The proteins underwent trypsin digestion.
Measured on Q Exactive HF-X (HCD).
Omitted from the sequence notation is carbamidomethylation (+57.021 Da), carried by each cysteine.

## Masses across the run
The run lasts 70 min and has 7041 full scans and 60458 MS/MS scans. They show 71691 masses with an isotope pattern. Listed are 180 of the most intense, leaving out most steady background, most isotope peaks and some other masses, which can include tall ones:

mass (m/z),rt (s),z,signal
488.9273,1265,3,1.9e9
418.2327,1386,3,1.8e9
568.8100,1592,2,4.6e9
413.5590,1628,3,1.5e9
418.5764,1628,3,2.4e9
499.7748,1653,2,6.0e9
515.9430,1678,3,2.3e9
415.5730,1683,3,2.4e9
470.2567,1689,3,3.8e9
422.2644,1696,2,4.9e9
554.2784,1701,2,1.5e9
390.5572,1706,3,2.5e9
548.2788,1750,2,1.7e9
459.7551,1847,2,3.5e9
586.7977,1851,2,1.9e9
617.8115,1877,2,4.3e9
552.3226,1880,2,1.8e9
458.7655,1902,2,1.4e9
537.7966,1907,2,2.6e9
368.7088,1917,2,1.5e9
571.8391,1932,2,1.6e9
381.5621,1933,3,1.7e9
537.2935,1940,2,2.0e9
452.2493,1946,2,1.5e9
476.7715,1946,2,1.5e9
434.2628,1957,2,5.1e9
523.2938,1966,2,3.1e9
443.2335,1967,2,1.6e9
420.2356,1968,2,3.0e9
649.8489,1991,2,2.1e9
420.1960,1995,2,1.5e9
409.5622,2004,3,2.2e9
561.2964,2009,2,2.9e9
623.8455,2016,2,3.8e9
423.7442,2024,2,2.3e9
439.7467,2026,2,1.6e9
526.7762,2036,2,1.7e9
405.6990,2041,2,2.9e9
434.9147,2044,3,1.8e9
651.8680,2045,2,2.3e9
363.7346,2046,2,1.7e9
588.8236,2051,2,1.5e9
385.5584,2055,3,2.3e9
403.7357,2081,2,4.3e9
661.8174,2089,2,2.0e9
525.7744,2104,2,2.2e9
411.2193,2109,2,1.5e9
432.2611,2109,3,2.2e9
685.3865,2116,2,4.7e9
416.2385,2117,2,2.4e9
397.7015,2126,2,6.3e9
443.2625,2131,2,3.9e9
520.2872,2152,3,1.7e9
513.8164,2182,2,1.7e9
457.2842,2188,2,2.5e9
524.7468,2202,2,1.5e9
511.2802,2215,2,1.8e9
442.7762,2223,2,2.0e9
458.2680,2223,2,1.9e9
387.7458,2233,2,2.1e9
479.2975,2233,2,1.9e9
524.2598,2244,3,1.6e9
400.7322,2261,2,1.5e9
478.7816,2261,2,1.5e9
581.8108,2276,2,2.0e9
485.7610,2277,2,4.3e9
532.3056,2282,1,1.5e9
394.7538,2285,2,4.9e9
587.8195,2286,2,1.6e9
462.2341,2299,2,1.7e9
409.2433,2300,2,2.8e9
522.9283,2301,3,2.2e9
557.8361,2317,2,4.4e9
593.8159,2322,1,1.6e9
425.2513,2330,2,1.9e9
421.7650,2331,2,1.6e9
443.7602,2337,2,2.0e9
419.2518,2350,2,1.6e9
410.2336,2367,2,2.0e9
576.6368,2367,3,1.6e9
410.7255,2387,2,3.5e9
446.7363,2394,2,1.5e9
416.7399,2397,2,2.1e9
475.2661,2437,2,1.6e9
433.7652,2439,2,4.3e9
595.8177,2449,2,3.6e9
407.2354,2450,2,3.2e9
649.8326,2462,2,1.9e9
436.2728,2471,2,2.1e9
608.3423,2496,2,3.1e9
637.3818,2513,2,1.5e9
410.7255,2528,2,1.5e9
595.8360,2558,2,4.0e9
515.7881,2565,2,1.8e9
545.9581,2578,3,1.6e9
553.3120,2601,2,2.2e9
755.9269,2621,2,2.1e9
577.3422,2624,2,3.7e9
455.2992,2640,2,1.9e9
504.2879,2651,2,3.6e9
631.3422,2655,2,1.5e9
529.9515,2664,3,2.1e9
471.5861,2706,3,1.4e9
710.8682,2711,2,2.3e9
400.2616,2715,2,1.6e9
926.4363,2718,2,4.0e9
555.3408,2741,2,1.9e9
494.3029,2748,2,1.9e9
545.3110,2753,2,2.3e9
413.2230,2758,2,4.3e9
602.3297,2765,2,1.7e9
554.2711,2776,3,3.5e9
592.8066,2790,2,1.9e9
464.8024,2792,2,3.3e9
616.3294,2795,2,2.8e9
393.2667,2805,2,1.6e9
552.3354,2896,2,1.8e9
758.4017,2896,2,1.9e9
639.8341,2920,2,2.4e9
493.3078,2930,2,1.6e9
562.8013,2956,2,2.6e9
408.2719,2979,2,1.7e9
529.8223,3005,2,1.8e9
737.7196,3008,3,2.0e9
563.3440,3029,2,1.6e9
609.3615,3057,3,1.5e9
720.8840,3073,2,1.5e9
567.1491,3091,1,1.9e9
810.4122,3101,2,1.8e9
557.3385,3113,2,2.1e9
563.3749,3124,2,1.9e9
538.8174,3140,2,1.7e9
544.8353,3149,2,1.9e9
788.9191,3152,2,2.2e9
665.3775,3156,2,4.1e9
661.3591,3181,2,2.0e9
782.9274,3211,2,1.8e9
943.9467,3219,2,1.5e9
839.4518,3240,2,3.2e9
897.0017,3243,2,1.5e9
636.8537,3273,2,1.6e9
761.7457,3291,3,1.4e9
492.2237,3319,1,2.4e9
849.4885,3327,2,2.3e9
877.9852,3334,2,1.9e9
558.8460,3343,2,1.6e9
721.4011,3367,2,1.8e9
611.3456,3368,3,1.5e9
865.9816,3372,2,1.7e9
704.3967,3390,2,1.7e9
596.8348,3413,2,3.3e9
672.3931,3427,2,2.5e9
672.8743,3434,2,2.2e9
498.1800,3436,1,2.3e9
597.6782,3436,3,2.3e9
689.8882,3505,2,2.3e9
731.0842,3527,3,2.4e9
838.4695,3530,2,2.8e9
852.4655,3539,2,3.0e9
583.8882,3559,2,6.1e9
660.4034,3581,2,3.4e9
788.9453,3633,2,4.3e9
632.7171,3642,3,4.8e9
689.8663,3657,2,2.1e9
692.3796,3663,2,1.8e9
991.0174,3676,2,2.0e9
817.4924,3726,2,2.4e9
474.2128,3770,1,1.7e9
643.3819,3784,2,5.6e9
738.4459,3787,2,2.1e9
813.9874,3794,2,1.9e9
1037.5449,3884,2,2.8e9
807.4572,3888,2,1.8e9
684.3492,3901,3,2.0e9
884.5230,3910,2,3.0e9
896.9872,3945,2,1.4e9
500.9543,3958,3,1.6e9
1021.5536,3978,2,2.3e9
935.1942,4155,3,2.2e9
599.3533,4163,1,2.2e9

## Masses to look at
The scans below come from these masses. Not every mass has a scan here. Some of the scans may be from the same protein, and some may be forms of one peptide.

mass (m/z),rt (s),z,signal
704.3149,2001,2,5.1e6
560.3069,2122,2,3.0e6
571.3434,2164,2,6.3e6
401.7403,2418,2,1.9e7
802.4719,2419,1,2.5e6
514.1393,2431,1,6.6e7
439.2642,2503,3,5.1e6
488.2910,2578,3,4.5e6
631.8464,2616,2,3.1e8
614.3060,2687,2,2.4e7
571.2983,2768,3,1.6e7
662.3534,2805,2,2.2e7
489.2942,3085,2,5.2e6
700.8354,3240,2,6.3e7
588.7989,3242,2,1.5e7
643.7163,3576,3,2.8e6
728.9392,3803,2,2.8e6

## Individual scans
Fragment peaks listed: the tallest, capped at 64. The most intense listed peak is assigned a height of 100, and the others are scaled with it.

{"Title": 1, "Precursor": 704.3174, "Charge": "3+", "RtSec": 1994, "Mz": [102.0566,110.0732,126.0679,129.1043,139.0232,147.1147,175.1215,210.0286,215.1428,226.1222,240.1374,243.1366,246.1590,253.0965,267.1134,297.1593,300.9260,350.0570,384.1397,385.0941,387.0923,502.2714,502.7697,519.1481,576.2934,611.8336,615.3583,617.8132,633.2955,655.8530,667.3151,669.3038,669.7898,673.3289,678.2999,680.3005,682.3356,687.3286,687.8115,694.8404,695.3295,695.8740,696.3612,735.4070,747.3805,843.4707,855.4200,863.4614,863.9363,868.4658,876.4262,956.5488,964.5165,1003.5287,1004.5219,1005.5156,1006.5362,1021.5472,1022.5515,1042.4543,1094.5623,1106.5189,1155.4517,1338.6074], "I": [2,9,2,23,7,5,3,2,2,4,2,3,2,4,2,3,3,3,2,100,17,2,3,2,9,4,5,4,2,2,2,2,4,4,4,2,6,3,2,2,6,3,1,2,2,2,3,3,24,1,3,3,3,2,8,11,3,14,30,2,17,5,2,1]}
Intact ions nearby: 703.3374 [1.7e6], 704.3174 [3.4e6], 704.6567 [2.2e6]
Proposed sequence: unidentified

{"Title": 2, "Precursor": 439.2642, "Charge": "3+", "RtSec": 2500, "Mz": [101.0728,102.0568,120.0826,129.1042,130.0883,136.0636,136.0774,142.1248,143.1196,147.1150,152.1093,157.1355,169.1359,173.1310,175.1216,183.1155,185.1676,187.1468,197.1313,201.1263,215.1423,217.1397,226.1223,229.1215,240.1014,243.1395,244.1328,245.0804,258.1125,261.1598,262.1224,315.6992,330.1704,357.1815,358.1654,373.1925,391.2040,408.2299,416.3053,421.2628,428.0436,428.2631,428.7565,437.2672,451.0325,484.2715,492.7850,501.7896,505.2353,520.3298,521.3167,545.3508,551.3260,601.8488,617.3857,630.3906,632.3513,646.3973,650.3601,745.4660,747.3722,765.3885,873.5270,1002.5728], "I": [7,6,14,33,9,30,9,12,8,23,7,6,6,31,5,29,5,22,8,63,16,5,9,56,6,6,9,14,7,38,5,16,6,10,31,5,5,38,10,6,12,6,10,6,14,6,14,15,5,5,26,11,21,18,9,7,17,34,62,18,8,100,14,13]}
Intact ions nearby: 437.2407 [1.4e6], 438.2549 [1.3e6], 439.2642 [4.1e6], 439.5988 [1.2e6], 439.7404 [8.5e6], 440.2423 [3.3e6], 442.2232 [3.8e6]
Proposed sequence: TLFNPIAVAEIK
Confidence: 35%
Other possibilities: none
From: Type I restriction enzyme R protein N-terminal domain-containing protein (BTBSAS_50046, A0A2X0QYP9), if the peptide is right
Annotation:
102.0568: imm. E
120.0826: imm. F
129.1042: y1-H2O+
130.0883: y1-NH3+
147.1150: y1+
187.1468: a2+
197.1313: b2-H2O+
215.1423: b2+
315.6992: y6++
551.3260: y10++
630.3906: y6+

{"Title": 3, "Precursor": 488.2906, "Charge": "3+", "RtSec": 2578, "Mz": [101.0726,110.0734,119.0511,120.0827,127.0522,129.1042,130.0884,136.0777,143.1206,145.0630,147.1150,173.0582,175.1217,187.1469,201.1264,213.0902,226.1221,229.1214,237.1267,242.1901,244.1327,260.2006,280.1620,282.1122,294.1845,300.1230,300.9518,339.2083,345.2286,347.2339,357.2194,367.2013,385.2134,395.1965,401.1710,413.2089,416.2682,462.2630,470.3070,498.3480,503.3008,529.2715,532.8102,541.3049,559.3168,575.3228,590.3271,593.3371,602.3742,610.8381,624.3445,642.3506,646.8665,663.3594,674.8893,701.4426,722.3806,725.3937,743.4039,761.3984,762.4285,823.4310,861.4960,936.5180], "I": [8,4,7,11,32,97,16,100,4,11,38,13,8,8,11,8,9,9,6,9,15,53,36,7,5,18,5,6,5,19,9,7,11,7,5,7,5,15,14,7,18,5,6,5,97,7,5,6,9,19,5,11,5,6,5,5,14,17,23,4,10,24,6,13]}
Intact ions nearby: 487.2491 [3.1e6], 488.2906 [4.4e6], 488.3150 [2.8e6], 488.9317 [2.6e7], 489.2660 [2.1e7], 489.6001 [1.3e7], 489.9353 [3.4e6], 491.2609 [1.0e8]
Proposed sequence: KGYQSVVVVSAIGR
Confidence: 85%
Other possibilities: none
Annotation:
101.0726: imm. Q
136.0777: imm. Y
175.1217: y1+
345.2286: y3+
416.2682: y4+
503.3008: y5+
602.3742: y6+
663.3594: b6+
701.4426: y7+
762.4285: b7+
861.4960: b8+

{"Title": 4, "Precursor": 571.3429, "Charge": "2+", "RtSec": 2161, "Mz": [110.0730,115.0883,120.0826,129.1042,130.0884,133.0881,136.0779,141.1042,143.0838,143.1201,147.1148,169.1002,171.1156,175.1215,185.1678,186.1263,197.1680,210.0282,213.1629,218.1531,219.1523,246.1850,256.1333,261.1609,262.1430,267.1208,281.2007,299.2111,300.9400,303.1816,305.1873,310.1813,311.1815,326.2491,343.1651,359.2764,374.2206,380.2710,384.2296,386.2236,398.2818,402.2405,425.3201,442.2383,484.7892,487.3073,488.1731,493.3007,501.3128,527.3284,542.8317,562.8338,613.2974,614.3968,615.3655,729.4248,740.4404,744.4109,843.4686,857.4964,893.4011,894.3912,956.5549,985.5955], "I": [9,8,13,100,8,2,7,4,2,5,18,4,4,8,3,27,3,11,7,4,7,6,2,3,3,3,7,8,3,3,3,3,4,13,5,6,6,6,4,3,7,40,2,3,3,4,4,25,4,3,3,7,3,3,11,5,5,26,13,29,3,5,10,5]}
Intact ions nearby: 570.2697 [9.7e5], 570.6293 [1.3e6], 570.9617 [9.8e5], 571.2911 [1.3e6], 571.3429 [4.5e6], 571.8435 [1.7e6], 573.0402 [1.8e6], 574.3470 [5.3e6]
Proposed sequence: GKINDLVPSAK
Confidence: 99%
Other possibilities: none
From: Holliday junction branch migration complex subunit RuvA (ruvA, A0A1D2L474)
Annotation:
129.1042: y1-H2O+
130.0884: y1-NH3+
147.1148: y1+
169.1002: b2-NH3+
186.1263: b2+
218.1531: y2+
256.1333: b5-NH3++
281.2007: b3-H2O+
299.2111: b3+
305.1873: y3+
343.1651: int(IND)
384.2296: y4-H2O+
402.2405: y4+
442.2383: int(NDLV)
501.3128: y5+
542.8317: y10++
614.3968: y6+
729.4248: y7+
740.4404: b7+
843.4686: y8+
956.5549: y9+

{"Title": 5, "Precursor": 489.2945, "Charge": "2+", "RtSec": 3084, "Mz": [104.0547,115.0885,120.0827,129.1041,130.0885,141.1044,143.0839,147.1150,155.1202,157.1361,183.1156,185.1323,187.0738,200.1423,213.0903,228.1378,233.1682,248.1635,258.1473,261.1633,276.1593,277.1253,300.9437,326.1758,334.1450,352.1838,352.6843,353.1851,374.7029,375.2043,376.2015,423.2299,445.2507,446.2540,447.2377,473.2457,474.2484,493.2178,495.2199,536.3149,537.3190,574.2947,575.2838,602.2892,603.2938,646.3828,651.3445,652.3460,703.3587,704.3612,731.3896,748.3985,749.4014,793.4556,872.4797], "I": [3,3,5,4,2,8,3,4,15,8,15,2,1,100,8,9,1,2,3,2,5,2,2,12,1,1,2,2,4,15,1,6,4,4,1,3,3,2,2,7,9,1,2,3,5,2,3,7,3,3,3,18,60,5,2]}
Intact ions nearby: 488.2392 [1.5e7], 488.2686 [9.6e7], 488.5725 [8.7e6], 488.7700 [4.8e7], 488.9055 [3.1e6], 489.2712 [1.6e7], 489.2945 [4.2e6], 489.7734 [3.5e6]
Proposed sequence: AIFADLVTK
Confidence: 90%
Other possibilities: none
From: Phage major capsid protein (CNY62_02465, A0A291BVU1)
Annotation:
120.0827: imm. F
130.0885: y1-NH3+
147.1150: y1+
157.1361: a2+
248.1635: y2+
445.2507: y8-NH3++
646.3828: y6+
793.4556: y7+

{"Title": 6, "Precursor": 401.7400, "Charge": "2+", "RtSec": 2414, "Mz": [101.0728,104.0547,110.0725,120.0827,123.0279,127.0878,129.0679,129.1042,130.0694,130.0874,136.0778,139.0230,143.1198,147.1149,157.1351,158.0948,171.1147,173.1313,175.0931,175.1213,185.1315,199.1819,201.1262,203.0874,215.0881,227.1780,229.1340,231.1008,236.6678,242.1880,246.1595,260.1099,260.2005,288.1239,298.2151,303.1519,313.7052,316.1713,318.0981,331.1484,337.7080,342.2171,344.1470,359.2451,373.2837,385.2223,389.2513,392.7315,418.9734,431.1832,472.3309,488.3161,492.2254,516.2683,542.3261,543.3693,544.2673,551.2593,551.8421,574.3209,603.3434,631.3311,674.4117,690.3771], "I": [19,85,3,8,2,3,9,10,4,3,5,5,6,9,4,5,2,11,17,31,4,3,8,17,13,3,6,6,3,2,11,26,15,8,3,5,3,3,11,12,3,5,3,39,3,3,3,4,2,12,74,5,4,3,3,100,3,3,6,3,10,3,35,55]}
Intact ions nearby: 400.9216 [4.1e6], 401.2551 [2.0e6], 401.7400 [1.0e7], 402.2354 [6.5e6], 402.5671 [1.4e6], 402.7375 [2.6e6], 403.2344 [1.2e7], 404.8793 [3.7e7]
Proposed sequence: GAMAIIAR
Confidence: 99%
Other possibilities: none
From: Holliday junction branch migration complex subunit RuvA (ruvA, A0A1D2L474)
Annotation:
101.0728: a2+
104.0547: imm. M
129.0679: b2+
157.1351: int(AI-CO)
158.0948: y1-NH3+
175.0931: int(AM-CO)
175.1213: y1+
185.1315: int(AI)
199.1819: int(II-CO)
203.0874: int(AM)
227.1780: int(II)
229.1340: y2-NH3+
236.6678: y4++
246.1595: y2+
260.1099: b3+
298.2151: int(AII)
303.1519: a4+
316.1713: int(MAI)
331.1484: b4+
337.7080: y6++
342.2171: y3-NH3+
359.2451: y3+
392.7315: precursor-H2O++
472.3309: y4+
543.3693: y5+
674.4117: y6+
Looks chimeric with: ISDDILK (2+, m/z 402.24): y1+ 147.1149, b2+ 201.1262, y2+ 260.2005, y3+ 373.2837, b4+ 431.1832, y4+ 488.3161, b5+ 544.2673, y5+ 603.3434, y6+ 690.3771

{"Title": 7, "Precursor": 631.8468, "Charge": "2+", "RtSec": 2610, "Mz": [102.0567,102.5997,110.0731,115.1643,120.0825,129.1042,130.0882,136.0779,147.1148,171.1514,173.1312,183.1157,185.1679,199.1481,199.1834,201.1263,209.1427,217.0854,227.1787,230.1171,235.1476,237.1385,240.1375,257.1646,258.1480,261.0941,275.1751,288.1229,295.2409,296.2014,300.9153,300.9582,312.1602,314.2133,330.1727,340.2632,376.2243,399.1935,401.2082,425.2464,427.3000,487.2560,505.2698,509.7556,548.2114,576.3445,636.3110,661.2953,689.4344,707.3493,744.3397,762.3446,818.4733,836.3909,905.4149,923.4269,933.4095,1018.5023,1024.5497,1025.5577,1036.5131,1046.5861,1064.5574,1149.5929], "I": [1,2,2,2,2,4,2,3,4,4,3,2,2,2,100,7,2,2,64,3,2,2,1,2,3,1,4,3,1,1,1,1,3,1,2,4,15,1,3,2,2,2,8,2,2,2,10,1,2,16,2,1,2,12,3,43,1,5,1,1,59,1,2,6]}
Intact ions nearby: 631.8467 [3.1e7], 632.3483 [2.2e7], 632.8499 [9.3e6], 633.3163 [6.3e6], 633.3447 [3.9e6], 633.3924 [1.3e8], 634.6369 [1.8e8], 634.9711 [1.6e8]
Proposed sequence: IIASM[Oxidation]LSPTEGK
Confidence: 75%
Other possibilities: none
From: Putative transporter subunit: ATP-binding component of ABC superfamily (ybbL, A0A0R2J032, Carnobacterium maltaromaticum), if the peptide is right
Annotation:
130.0882: y1-NH3+
147.1148: y1+
199.1834: a2+
227.1787: b2+
509.7556: y10-H2O++
1018.5023: y10-H2O+
1036.5131: y10+
1149.5929: y11+

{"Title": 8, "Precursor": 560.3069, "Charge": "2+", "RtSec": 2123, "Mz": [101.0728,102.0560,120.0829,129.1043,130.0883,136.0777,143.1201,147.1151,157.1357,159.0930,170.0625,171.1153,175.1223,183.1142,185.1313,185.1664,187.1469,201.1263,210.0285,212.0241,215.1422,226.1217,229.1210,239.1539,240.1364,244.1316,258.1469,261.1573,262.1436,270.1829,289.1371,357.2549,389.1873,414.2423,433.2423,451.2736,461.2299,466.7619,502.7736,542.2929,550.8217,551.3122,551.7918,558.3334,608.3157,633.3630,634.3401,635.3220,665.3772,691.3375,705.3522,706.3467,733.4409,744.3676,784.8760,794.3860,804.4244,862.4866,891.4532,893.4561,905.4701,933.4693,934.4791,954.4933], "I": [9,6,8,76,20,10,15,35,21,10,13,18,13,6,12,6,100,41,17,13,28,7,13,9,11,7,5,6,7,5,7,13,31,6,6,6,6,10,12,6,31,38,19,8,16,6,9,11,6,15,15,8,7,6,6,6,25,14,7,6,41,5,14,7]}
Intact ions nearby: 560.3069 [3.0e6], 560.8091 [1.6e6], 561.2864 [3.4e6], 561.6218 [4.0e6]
Proposed sequence: TITLEETANK
Confidence: 99%
Other possibilities: none
From: Putative transcriptional regulator, AraC family (BTBSAS_130043, A0A2X0QG93)
Annotation:
102.0560: imm. E
129.1043: y1-H2O+
130.0883: y1-NH3+
147.1151: y1+
187.1469: a2+
215.1422: b2+
244.1316: y2-NH3+
261.1573: y2+
433.2423: y4+
551.7918: precursor-NH3++
691.3375: y6+
804.4244: y7+
905.4701: y8+

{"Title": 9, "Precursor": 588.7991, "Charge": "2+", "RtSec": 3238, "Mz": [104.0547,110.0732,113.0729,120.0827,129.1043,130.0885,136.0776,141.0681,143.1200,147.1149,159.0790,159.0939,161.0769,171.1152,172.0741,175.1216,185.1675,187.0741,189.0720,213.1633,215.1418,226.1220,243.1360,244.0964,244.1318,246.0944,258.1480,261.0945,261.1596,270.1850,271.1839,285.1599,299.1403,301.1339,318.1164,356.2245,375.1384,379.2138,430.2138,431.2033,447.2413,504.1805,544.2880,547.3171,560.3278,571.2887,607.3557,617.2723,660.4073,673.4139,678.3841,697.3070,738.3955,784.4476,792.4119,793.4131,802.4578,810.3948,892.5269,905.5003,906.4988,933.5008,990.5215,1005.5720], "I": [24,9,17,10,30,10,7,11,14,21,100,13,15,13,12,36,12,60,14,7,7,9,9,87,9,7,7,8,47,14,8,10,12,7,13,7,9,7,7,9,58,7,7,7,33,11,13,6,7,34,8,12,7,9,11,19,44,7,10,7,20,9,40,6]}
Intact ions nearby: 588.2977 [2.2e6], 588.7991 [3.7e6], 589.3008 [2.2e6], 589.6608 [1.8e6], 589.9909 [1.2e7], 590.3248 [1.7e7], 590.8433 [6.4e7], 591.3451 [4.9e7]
Proposed sequence: DAGMELLWNK
Confidence: 99%
Other possibilities: none
From: NUDIX domain-containing protein (CNY62_11455, A0A1D2KHC3)
Annotation:
104.0547: imm. M
129.1043: y1-H2O+
130.0885: y1-NH3+
147.1149: y1+
159.0790: a2+
159.0939: imm. W
161.0769: int(GM-CO)
187.0741: b2+
189.0720: int(GM)
215.1418: int(EL-CO)
243.1360: int(EL)
244.0964: b3+
244.1318: y2-NH3+
261.0945: int(ME)
261.1596: y2+
301.1339: int(WN)
318.1164: int(GME)
356.2245: int(ELL)
375.1384: b4+
430.2138: y3-NH3+
431.2033: int(GMEL)
447.2413: y3+
504.1805: b5+
560.3278: y4+
617.2723: b6+
673.4139: y5+
784.4476: y6-H2O+
802.4578: y6+
933.5008: y7+
990.5215: y8+
Looks chimeric with: GLVLDQAVFGR (2+, m/z 587.84): b2+ 171.1152, y1+ 175.1216, b3+ 270.1850, y3+ 379.2138, y7+ 792.4119, y8+ 905.5003

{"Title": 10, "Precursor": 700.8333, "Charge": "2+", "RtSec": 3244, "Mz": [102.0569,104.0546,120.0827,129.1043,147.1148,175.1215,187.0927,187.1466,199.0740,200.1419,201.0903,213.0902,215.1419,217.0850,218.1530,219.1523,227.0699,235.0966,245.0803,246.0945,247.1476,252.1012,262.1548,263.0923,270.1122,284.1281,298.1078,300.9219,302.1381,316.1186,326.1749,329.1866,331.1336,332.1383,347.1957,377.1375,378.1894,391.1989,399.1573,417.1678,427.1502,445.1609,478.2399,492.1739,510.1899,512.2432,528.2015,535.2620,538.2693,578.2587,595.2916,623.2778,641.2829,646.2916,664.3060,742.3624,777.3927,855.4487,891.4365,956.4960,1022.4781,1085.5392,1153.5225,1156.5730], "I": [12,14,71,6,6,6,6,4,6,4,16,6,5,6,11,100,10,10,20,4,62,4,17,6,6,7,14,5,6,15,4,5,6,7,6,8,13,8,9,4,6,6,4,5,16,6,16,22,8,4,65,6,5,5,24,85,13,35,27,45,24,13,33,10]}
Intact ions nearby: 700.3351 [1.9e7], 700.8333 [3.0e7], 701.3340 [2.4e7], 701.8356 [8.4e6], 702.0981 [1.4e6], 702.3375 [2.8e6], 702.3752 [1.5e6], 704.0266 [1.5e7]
Proposed sequence: EDAETLFGFESR
Confidence: 99%
Other possibilities: none
From: Holliday junction branch migration complex subunit RuvA (ruvA, A0A1D2L474)
Annotation:
102.0569: a1+
120.0827: imm. F
175.1215: y1+
187.1466: int(TL-CO)
201.0903: int(AE)
215.1419: int(TL)
217.0850: a2+
227.0699: b2-H2O+
245.0803: b2+
262.1548: y2+
284.1281: int(AET-H2O)
298.1078: b3-H2O+
302.1381: int(AET)
316.1186: b3+
391.1989: y3+
417.1678: a4+
427.1502: b4-H2O+
445.1609: b4+
528.2015: b5-H2O+
538.2693: y4+
578.2587: y5-NH3+
595.2916: y5+
641.2829: b6-H2O+
742.3624: y6+
855.4487: y7+
956.4960: y8+
1085.5392: y9+
1156.5730: y10+
Looks chimeric with: FVMMNIEGMEAK (2+, m/z 700.34): y1+ 147.1148, y2+ 218.1530, b2+ 247.1476, y3+ 347.1957, b3+ 378.1894, y4+ 478.2399, y5+ 535.2620, b5+ 623.2778, y6+ 664.3060, y7+ 777.3927, y8+ 891.4365, y9+ 1022.4781, y10+ 1153.5225

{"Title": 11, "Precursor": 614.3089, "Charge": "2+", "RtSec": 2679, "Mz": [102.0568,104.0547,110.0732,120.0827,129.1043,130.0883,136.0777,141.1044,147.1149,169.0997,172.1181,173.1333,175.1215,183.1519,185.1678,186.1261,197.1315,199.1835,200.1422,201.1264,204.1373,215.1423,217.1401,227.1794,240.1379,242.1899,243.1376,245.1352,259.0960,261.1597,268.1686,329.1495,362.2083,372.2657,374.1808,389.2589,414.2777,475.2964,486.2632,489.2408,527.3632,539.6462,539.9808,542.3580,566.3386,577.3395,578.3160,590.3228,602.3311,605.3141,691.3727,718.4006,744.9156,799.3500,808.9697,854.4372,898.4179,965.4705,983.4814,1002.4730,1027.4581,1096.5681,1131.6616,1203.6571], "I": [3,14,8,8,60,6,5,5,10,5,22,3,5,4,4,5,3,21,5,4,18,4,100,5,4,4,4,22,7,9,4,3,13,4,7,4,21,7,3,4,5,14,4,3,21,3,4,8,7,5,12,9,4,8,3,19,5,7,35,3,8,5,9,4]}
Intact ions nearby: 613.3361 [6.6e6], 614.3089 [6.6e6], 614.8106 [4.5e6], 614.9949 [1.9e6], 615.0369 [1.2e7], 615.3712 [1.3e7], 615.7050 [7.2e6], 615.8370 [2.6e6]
Proposed sequence: MIEYTDLTGGK
Confidence: 99%
Other possibilities: none
From: NUDIX domain-containing protein (CNY62_11455, A0A1D2KHC3)
Annotation:
102.0568: imm. E
104.0547: imm. M
129.1043: y1-H2O+
130.0883: y1-NH3+
136.0777: imm. Y
147.1149: y1+
186.1261: y2-H2O+
197.1315: int(LT-H2O)
204.1373: y2+
215.1423: int(LT)
217.1401: a2+
243.1376: int(IE)
245.1352: b2+
261.1597: y3+
362.2083: y4+
374.1808: b3+
475.2964: y5+
590.3228: y6+
691.3727: y7+
854.4372: y8+
965.4705: y9-H2O+
983.4814: y9+
1096.5681: y10+

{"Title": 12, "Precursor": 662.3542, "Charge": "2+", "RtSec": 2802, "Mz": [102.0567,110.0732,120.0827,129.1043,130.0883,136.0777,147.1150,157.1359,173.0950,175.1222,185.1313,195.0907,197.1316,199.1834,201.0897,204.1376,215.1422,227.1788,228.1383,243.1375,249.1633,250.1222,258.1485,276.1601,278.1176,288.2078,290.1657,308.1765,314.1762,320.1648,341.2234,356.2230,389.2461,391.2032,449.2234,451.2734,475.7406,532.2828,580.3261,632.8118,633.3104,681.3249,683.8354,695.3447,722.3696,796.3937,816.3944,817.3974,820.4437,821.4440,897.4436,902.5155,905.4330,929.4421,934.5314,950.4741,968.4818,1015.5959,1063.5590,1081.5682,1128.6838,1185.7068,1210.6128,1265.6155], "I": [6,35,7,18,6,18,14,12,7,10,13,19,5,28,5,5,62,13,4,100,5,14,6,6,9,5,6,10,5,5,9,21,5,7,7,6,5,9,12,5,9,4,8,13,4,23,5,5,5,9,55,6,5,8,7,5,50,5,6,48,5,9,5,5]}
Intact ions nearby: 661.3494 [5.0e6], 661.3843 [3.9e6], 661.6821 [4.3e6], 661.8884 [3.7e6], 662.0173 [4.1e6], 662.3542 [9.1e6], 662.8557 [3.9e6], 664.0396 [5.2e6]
Proposed sequence: LELATTDEYIR
Confidence: 99%
Other possibilities: none
From: Holliday junction branch migration complex subunit RuvA (ruvA, A0A1D2L474)
Annotation:
102.0567: imm. E
136.0777: imm. Y
157.1359: int(LA-CO)
173.0950: int(AT)
175.1222: y1+
185.1313: int(LA)
215.1422: a2+
243.1375: b2+
288.2078: y2+
314.1762: int(ELA)
356.2230: b3+
449.2234: y7++
451.2734: y3+
475.7406: y8-H2O++
532.2828: y9-H2O++
695.3447: y5+
796.3937: y6+
897.4436: y7+
950.4741: y8-H2O+
968.4818: y8+
1063.5590: y9-H2O+
1081.5682: y9+
1210.6128: y10+

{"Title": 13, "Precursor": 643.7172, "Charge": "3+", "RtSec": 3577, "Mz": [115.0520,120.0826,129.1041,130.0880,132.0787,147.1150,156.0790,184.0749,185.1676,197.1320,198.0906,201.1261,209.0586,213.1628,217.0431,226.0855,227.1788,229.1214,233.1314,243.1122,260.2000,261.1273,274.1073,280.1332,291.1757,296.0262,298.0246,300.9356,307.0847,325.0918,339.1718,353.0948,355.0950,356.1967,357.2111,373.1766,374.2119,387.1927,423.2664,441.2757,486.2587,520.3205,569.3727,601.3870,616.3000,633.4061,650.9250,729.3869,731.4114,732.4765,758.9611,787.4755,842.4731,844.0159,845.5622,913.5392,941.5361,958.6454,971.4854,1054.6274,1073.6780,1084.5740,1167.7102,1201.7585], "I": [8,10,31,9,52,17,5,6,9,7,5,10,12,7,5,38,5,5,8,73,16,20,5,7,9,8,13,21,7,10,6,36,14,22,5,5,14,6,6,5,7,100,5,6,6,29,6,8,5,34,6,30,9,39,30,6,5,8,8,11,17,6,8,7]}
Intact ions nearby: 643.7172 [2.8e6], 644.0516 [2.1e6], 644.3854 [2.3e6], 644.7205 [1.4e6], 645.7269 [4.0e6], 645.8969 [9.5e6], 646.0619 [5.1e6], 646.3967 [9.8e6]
Proposed sequence: NQLGTDVKDILVIPYIK
Confidence: 99%
Other possibilities: none
From: NUDIX domain-containing protein (CNY62_11455, A0A1D2KHC3)
Annotation:
129.1041: y1-H2O+
130.0880: y1-NH3+
147.1150: y1+
185.1676: int(LV-CO)
201.1261: int(DI-CO)
213.1628: int(LV)
226.0855: b2-NH3+
227.1788: int(IL)
229.1214: int(DI)
233.1314: int(PY-CO)
243.1122: b2+
260.2000: y2+
261.1273: int(PY)
274.1073: int(GTD)
339.1718: b3-NH3+
356.1967: b3+
373.1766: int(GTDV)
374.2119: int(IPY)
387.1927: int(LGTD)
423.2664: y3+
441.2757: int(DILV)
520.3205: y4+
601.3870: y10++
633.4061: y5+
650.9250: y11++
732.4765: y6+
758.9611: y13++
787.4755: y14++
844.0159: y15++
845.5622: y7+
958.6454: y8+
971.4854: b9+
1073.6780: y9+
1084.5740: b10+

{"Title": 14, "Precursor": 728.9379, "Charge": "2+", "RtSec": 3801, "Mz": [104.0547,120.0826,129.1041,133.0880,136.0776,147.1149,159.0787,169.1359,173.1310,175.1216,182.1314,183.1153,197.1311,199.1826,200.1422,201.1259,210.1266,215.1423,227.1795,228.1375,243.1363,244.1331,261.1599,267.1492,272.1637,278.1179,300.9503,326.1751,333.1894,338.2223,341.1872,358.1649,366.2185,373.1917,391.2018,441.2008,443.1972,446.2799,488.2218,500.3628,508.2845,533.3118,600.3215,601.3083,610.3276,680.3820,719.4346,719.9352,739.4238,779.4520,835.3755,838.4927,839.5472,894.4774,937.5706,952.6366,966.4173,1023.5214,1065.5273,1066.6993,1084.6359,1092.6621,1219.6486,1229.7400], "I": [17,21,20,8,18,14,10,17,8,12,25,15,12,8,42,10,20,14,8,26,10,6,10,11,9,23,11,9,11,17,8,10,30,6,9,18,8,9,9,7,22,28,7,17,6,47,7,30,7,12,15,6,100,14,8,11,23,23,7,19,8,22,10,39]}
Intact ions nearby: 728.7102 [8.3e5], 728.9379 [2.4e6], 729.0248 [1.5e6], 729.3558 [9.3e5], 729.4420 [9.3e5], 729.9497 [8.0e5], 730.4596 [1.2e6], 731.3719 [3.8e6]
Proposed sequence: QVYNLPIELLVR
Confidence: 99%
Other possibilities: none
From: Probable cell division protein WhiA (whiA, A0A1D2LG25)
Annotation:
136.0776: imm. Y
175.1216: y1+
200.1422: a2+
210.1266: b2-H2O+
228.1375: b2+
373.1917: b3-H2O+
391.2018: b3+
488.2218: b4-NH3+
500.3628: y4+
600.3215: b5-H2O+
601.3083: b5-NH3+
719.9352: precursor-H2O++
839.5472: y7+
952.6366: y8+
1229.7400: y10+

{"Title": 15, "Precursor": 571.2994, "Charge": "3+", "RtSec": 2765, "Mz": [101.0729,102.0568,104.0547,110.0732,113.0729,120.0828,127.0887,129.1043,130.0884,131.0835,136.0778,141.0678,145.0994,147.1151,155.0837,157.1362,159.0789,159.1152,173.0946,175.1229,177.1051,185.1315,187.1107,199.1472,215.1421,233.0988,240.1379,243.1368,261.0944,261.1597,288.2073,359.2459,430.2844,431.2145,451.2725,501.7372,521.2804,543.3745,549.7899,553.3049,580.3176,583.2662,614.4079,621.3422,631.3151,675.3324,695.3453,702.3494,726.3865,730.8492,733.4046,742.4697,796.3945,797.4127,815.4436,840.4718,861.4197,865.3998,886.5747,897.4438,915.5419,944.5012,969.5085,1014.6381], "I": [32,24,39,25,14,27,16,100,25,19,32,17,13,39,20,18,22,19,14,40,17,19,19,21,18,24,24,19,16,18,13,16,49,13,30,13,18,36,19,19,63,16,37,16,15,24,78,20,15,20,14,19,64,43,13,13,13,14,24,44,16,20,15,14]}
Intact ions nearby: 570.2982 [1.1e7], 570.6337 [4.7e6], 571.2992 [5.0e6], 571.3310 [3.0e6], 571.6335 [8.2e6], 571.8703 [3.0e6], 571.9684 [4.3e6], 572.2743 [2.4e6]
Relative to scan 12, the neutral mass is about 388.18 Da heavier. Recurring here: scan 12's y1+, y2+, y3+, y5+, y6+ and y7+. Shifted by that mass: that scan's b2+ to 631.3151 (b5+ here).
Proposed sequence: MEKLELATTDEYIR
Confidence: 99%
Other possibilities: none
From: Holliday junction branch migration complex subunit RuvA (ruvA, A0A1D2L474)
Annotation:
102.0568: imm. E
104.0547: imm. M
136.0778: imm. Y
175.1229: y1+
233.0988: a2+
261.0944: b2+
288.2073: y2+
451.2725: y3+
580.3176: y4+
631.3151: b5+
695.3453: y5+
796.3945: y6+
815.4436: b7+
897.4438: y7+
Looks chimeric with: KGLQELNGEQALALAR (3+, m/z 571.00): y3+ 359.2459, y4+ 430.2844, y6+ 614.4079, y7+ 742.4697, b8+ 840.4718, b9+ 969.5085

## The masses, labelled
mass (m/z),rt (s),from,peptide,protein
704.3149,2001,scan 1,unassigned,-
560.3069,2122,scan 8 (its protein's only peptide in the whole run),TITLEETANK,"Putative transcriptional regulator, AraC family (A0A2X0QG93) (rests on one peptide)"
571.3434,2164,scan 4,GKINDLVPSAK,ruvA
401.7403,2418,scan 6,GAMAIIAR,ruvA
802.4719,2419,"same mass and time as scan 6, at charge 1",GAMAIIAR,ruvA
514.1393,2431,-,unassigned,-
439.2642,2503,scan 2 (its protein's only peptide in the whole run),TLFNPIAVAEIK (only a guess),"Type I restriction enzyme R protein N-terminal domain-containing protein (A0A2X0QYP9), if the peptide is right (rests on one peptide)"
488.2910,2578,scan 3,KGYQSVVVVSAIGR,-
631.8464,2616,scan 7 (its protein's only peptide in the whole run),IIASM[Oxidation]LSPTEGK (uncertain),"ybbL, if the peptide is right (rests on one peptide)"
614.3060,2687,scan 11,MIEYTDLTGGK,NUDIX domain-containing protein (A0A1D2KHC3)
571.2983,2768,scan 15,MEKLELATTDEYIR,ruvA
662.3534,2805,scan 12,LELATTDEYIR,ruvA
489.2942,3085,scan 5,AIFADLVTK,Phage major capsid protein (A0A291BVU1)
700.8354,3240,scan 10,EDAETLFGFESR,ruvA
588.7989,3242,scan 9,DAGMELLWNK,NUDIX domain-containing protein (A0A1D2KHC3)
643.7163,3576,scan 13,NQLGTDVKDILVIPYIK,NUDIX domain-containing protein (A0A1D2KHC3)
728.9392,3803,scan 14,QVYNLPIELLVR,whiA

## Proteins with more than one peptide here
- Scans 4, 6, 10, 12 and 15: 5 peptides of Holliday junction branch migration complex subunit RuvA (ruvA, A0A1D2L474). These scans cover residues 54-65, 84-91, 129-139 and 175-188 of its 196 residues.
- Scans 9, 11 and 13: 3 peptides of NUDIX domain-containing protein (CNY62_11455, A0A1D2KHC3). These scans cover residues 1-11, 19-35 and 148-157 of its 164 residues.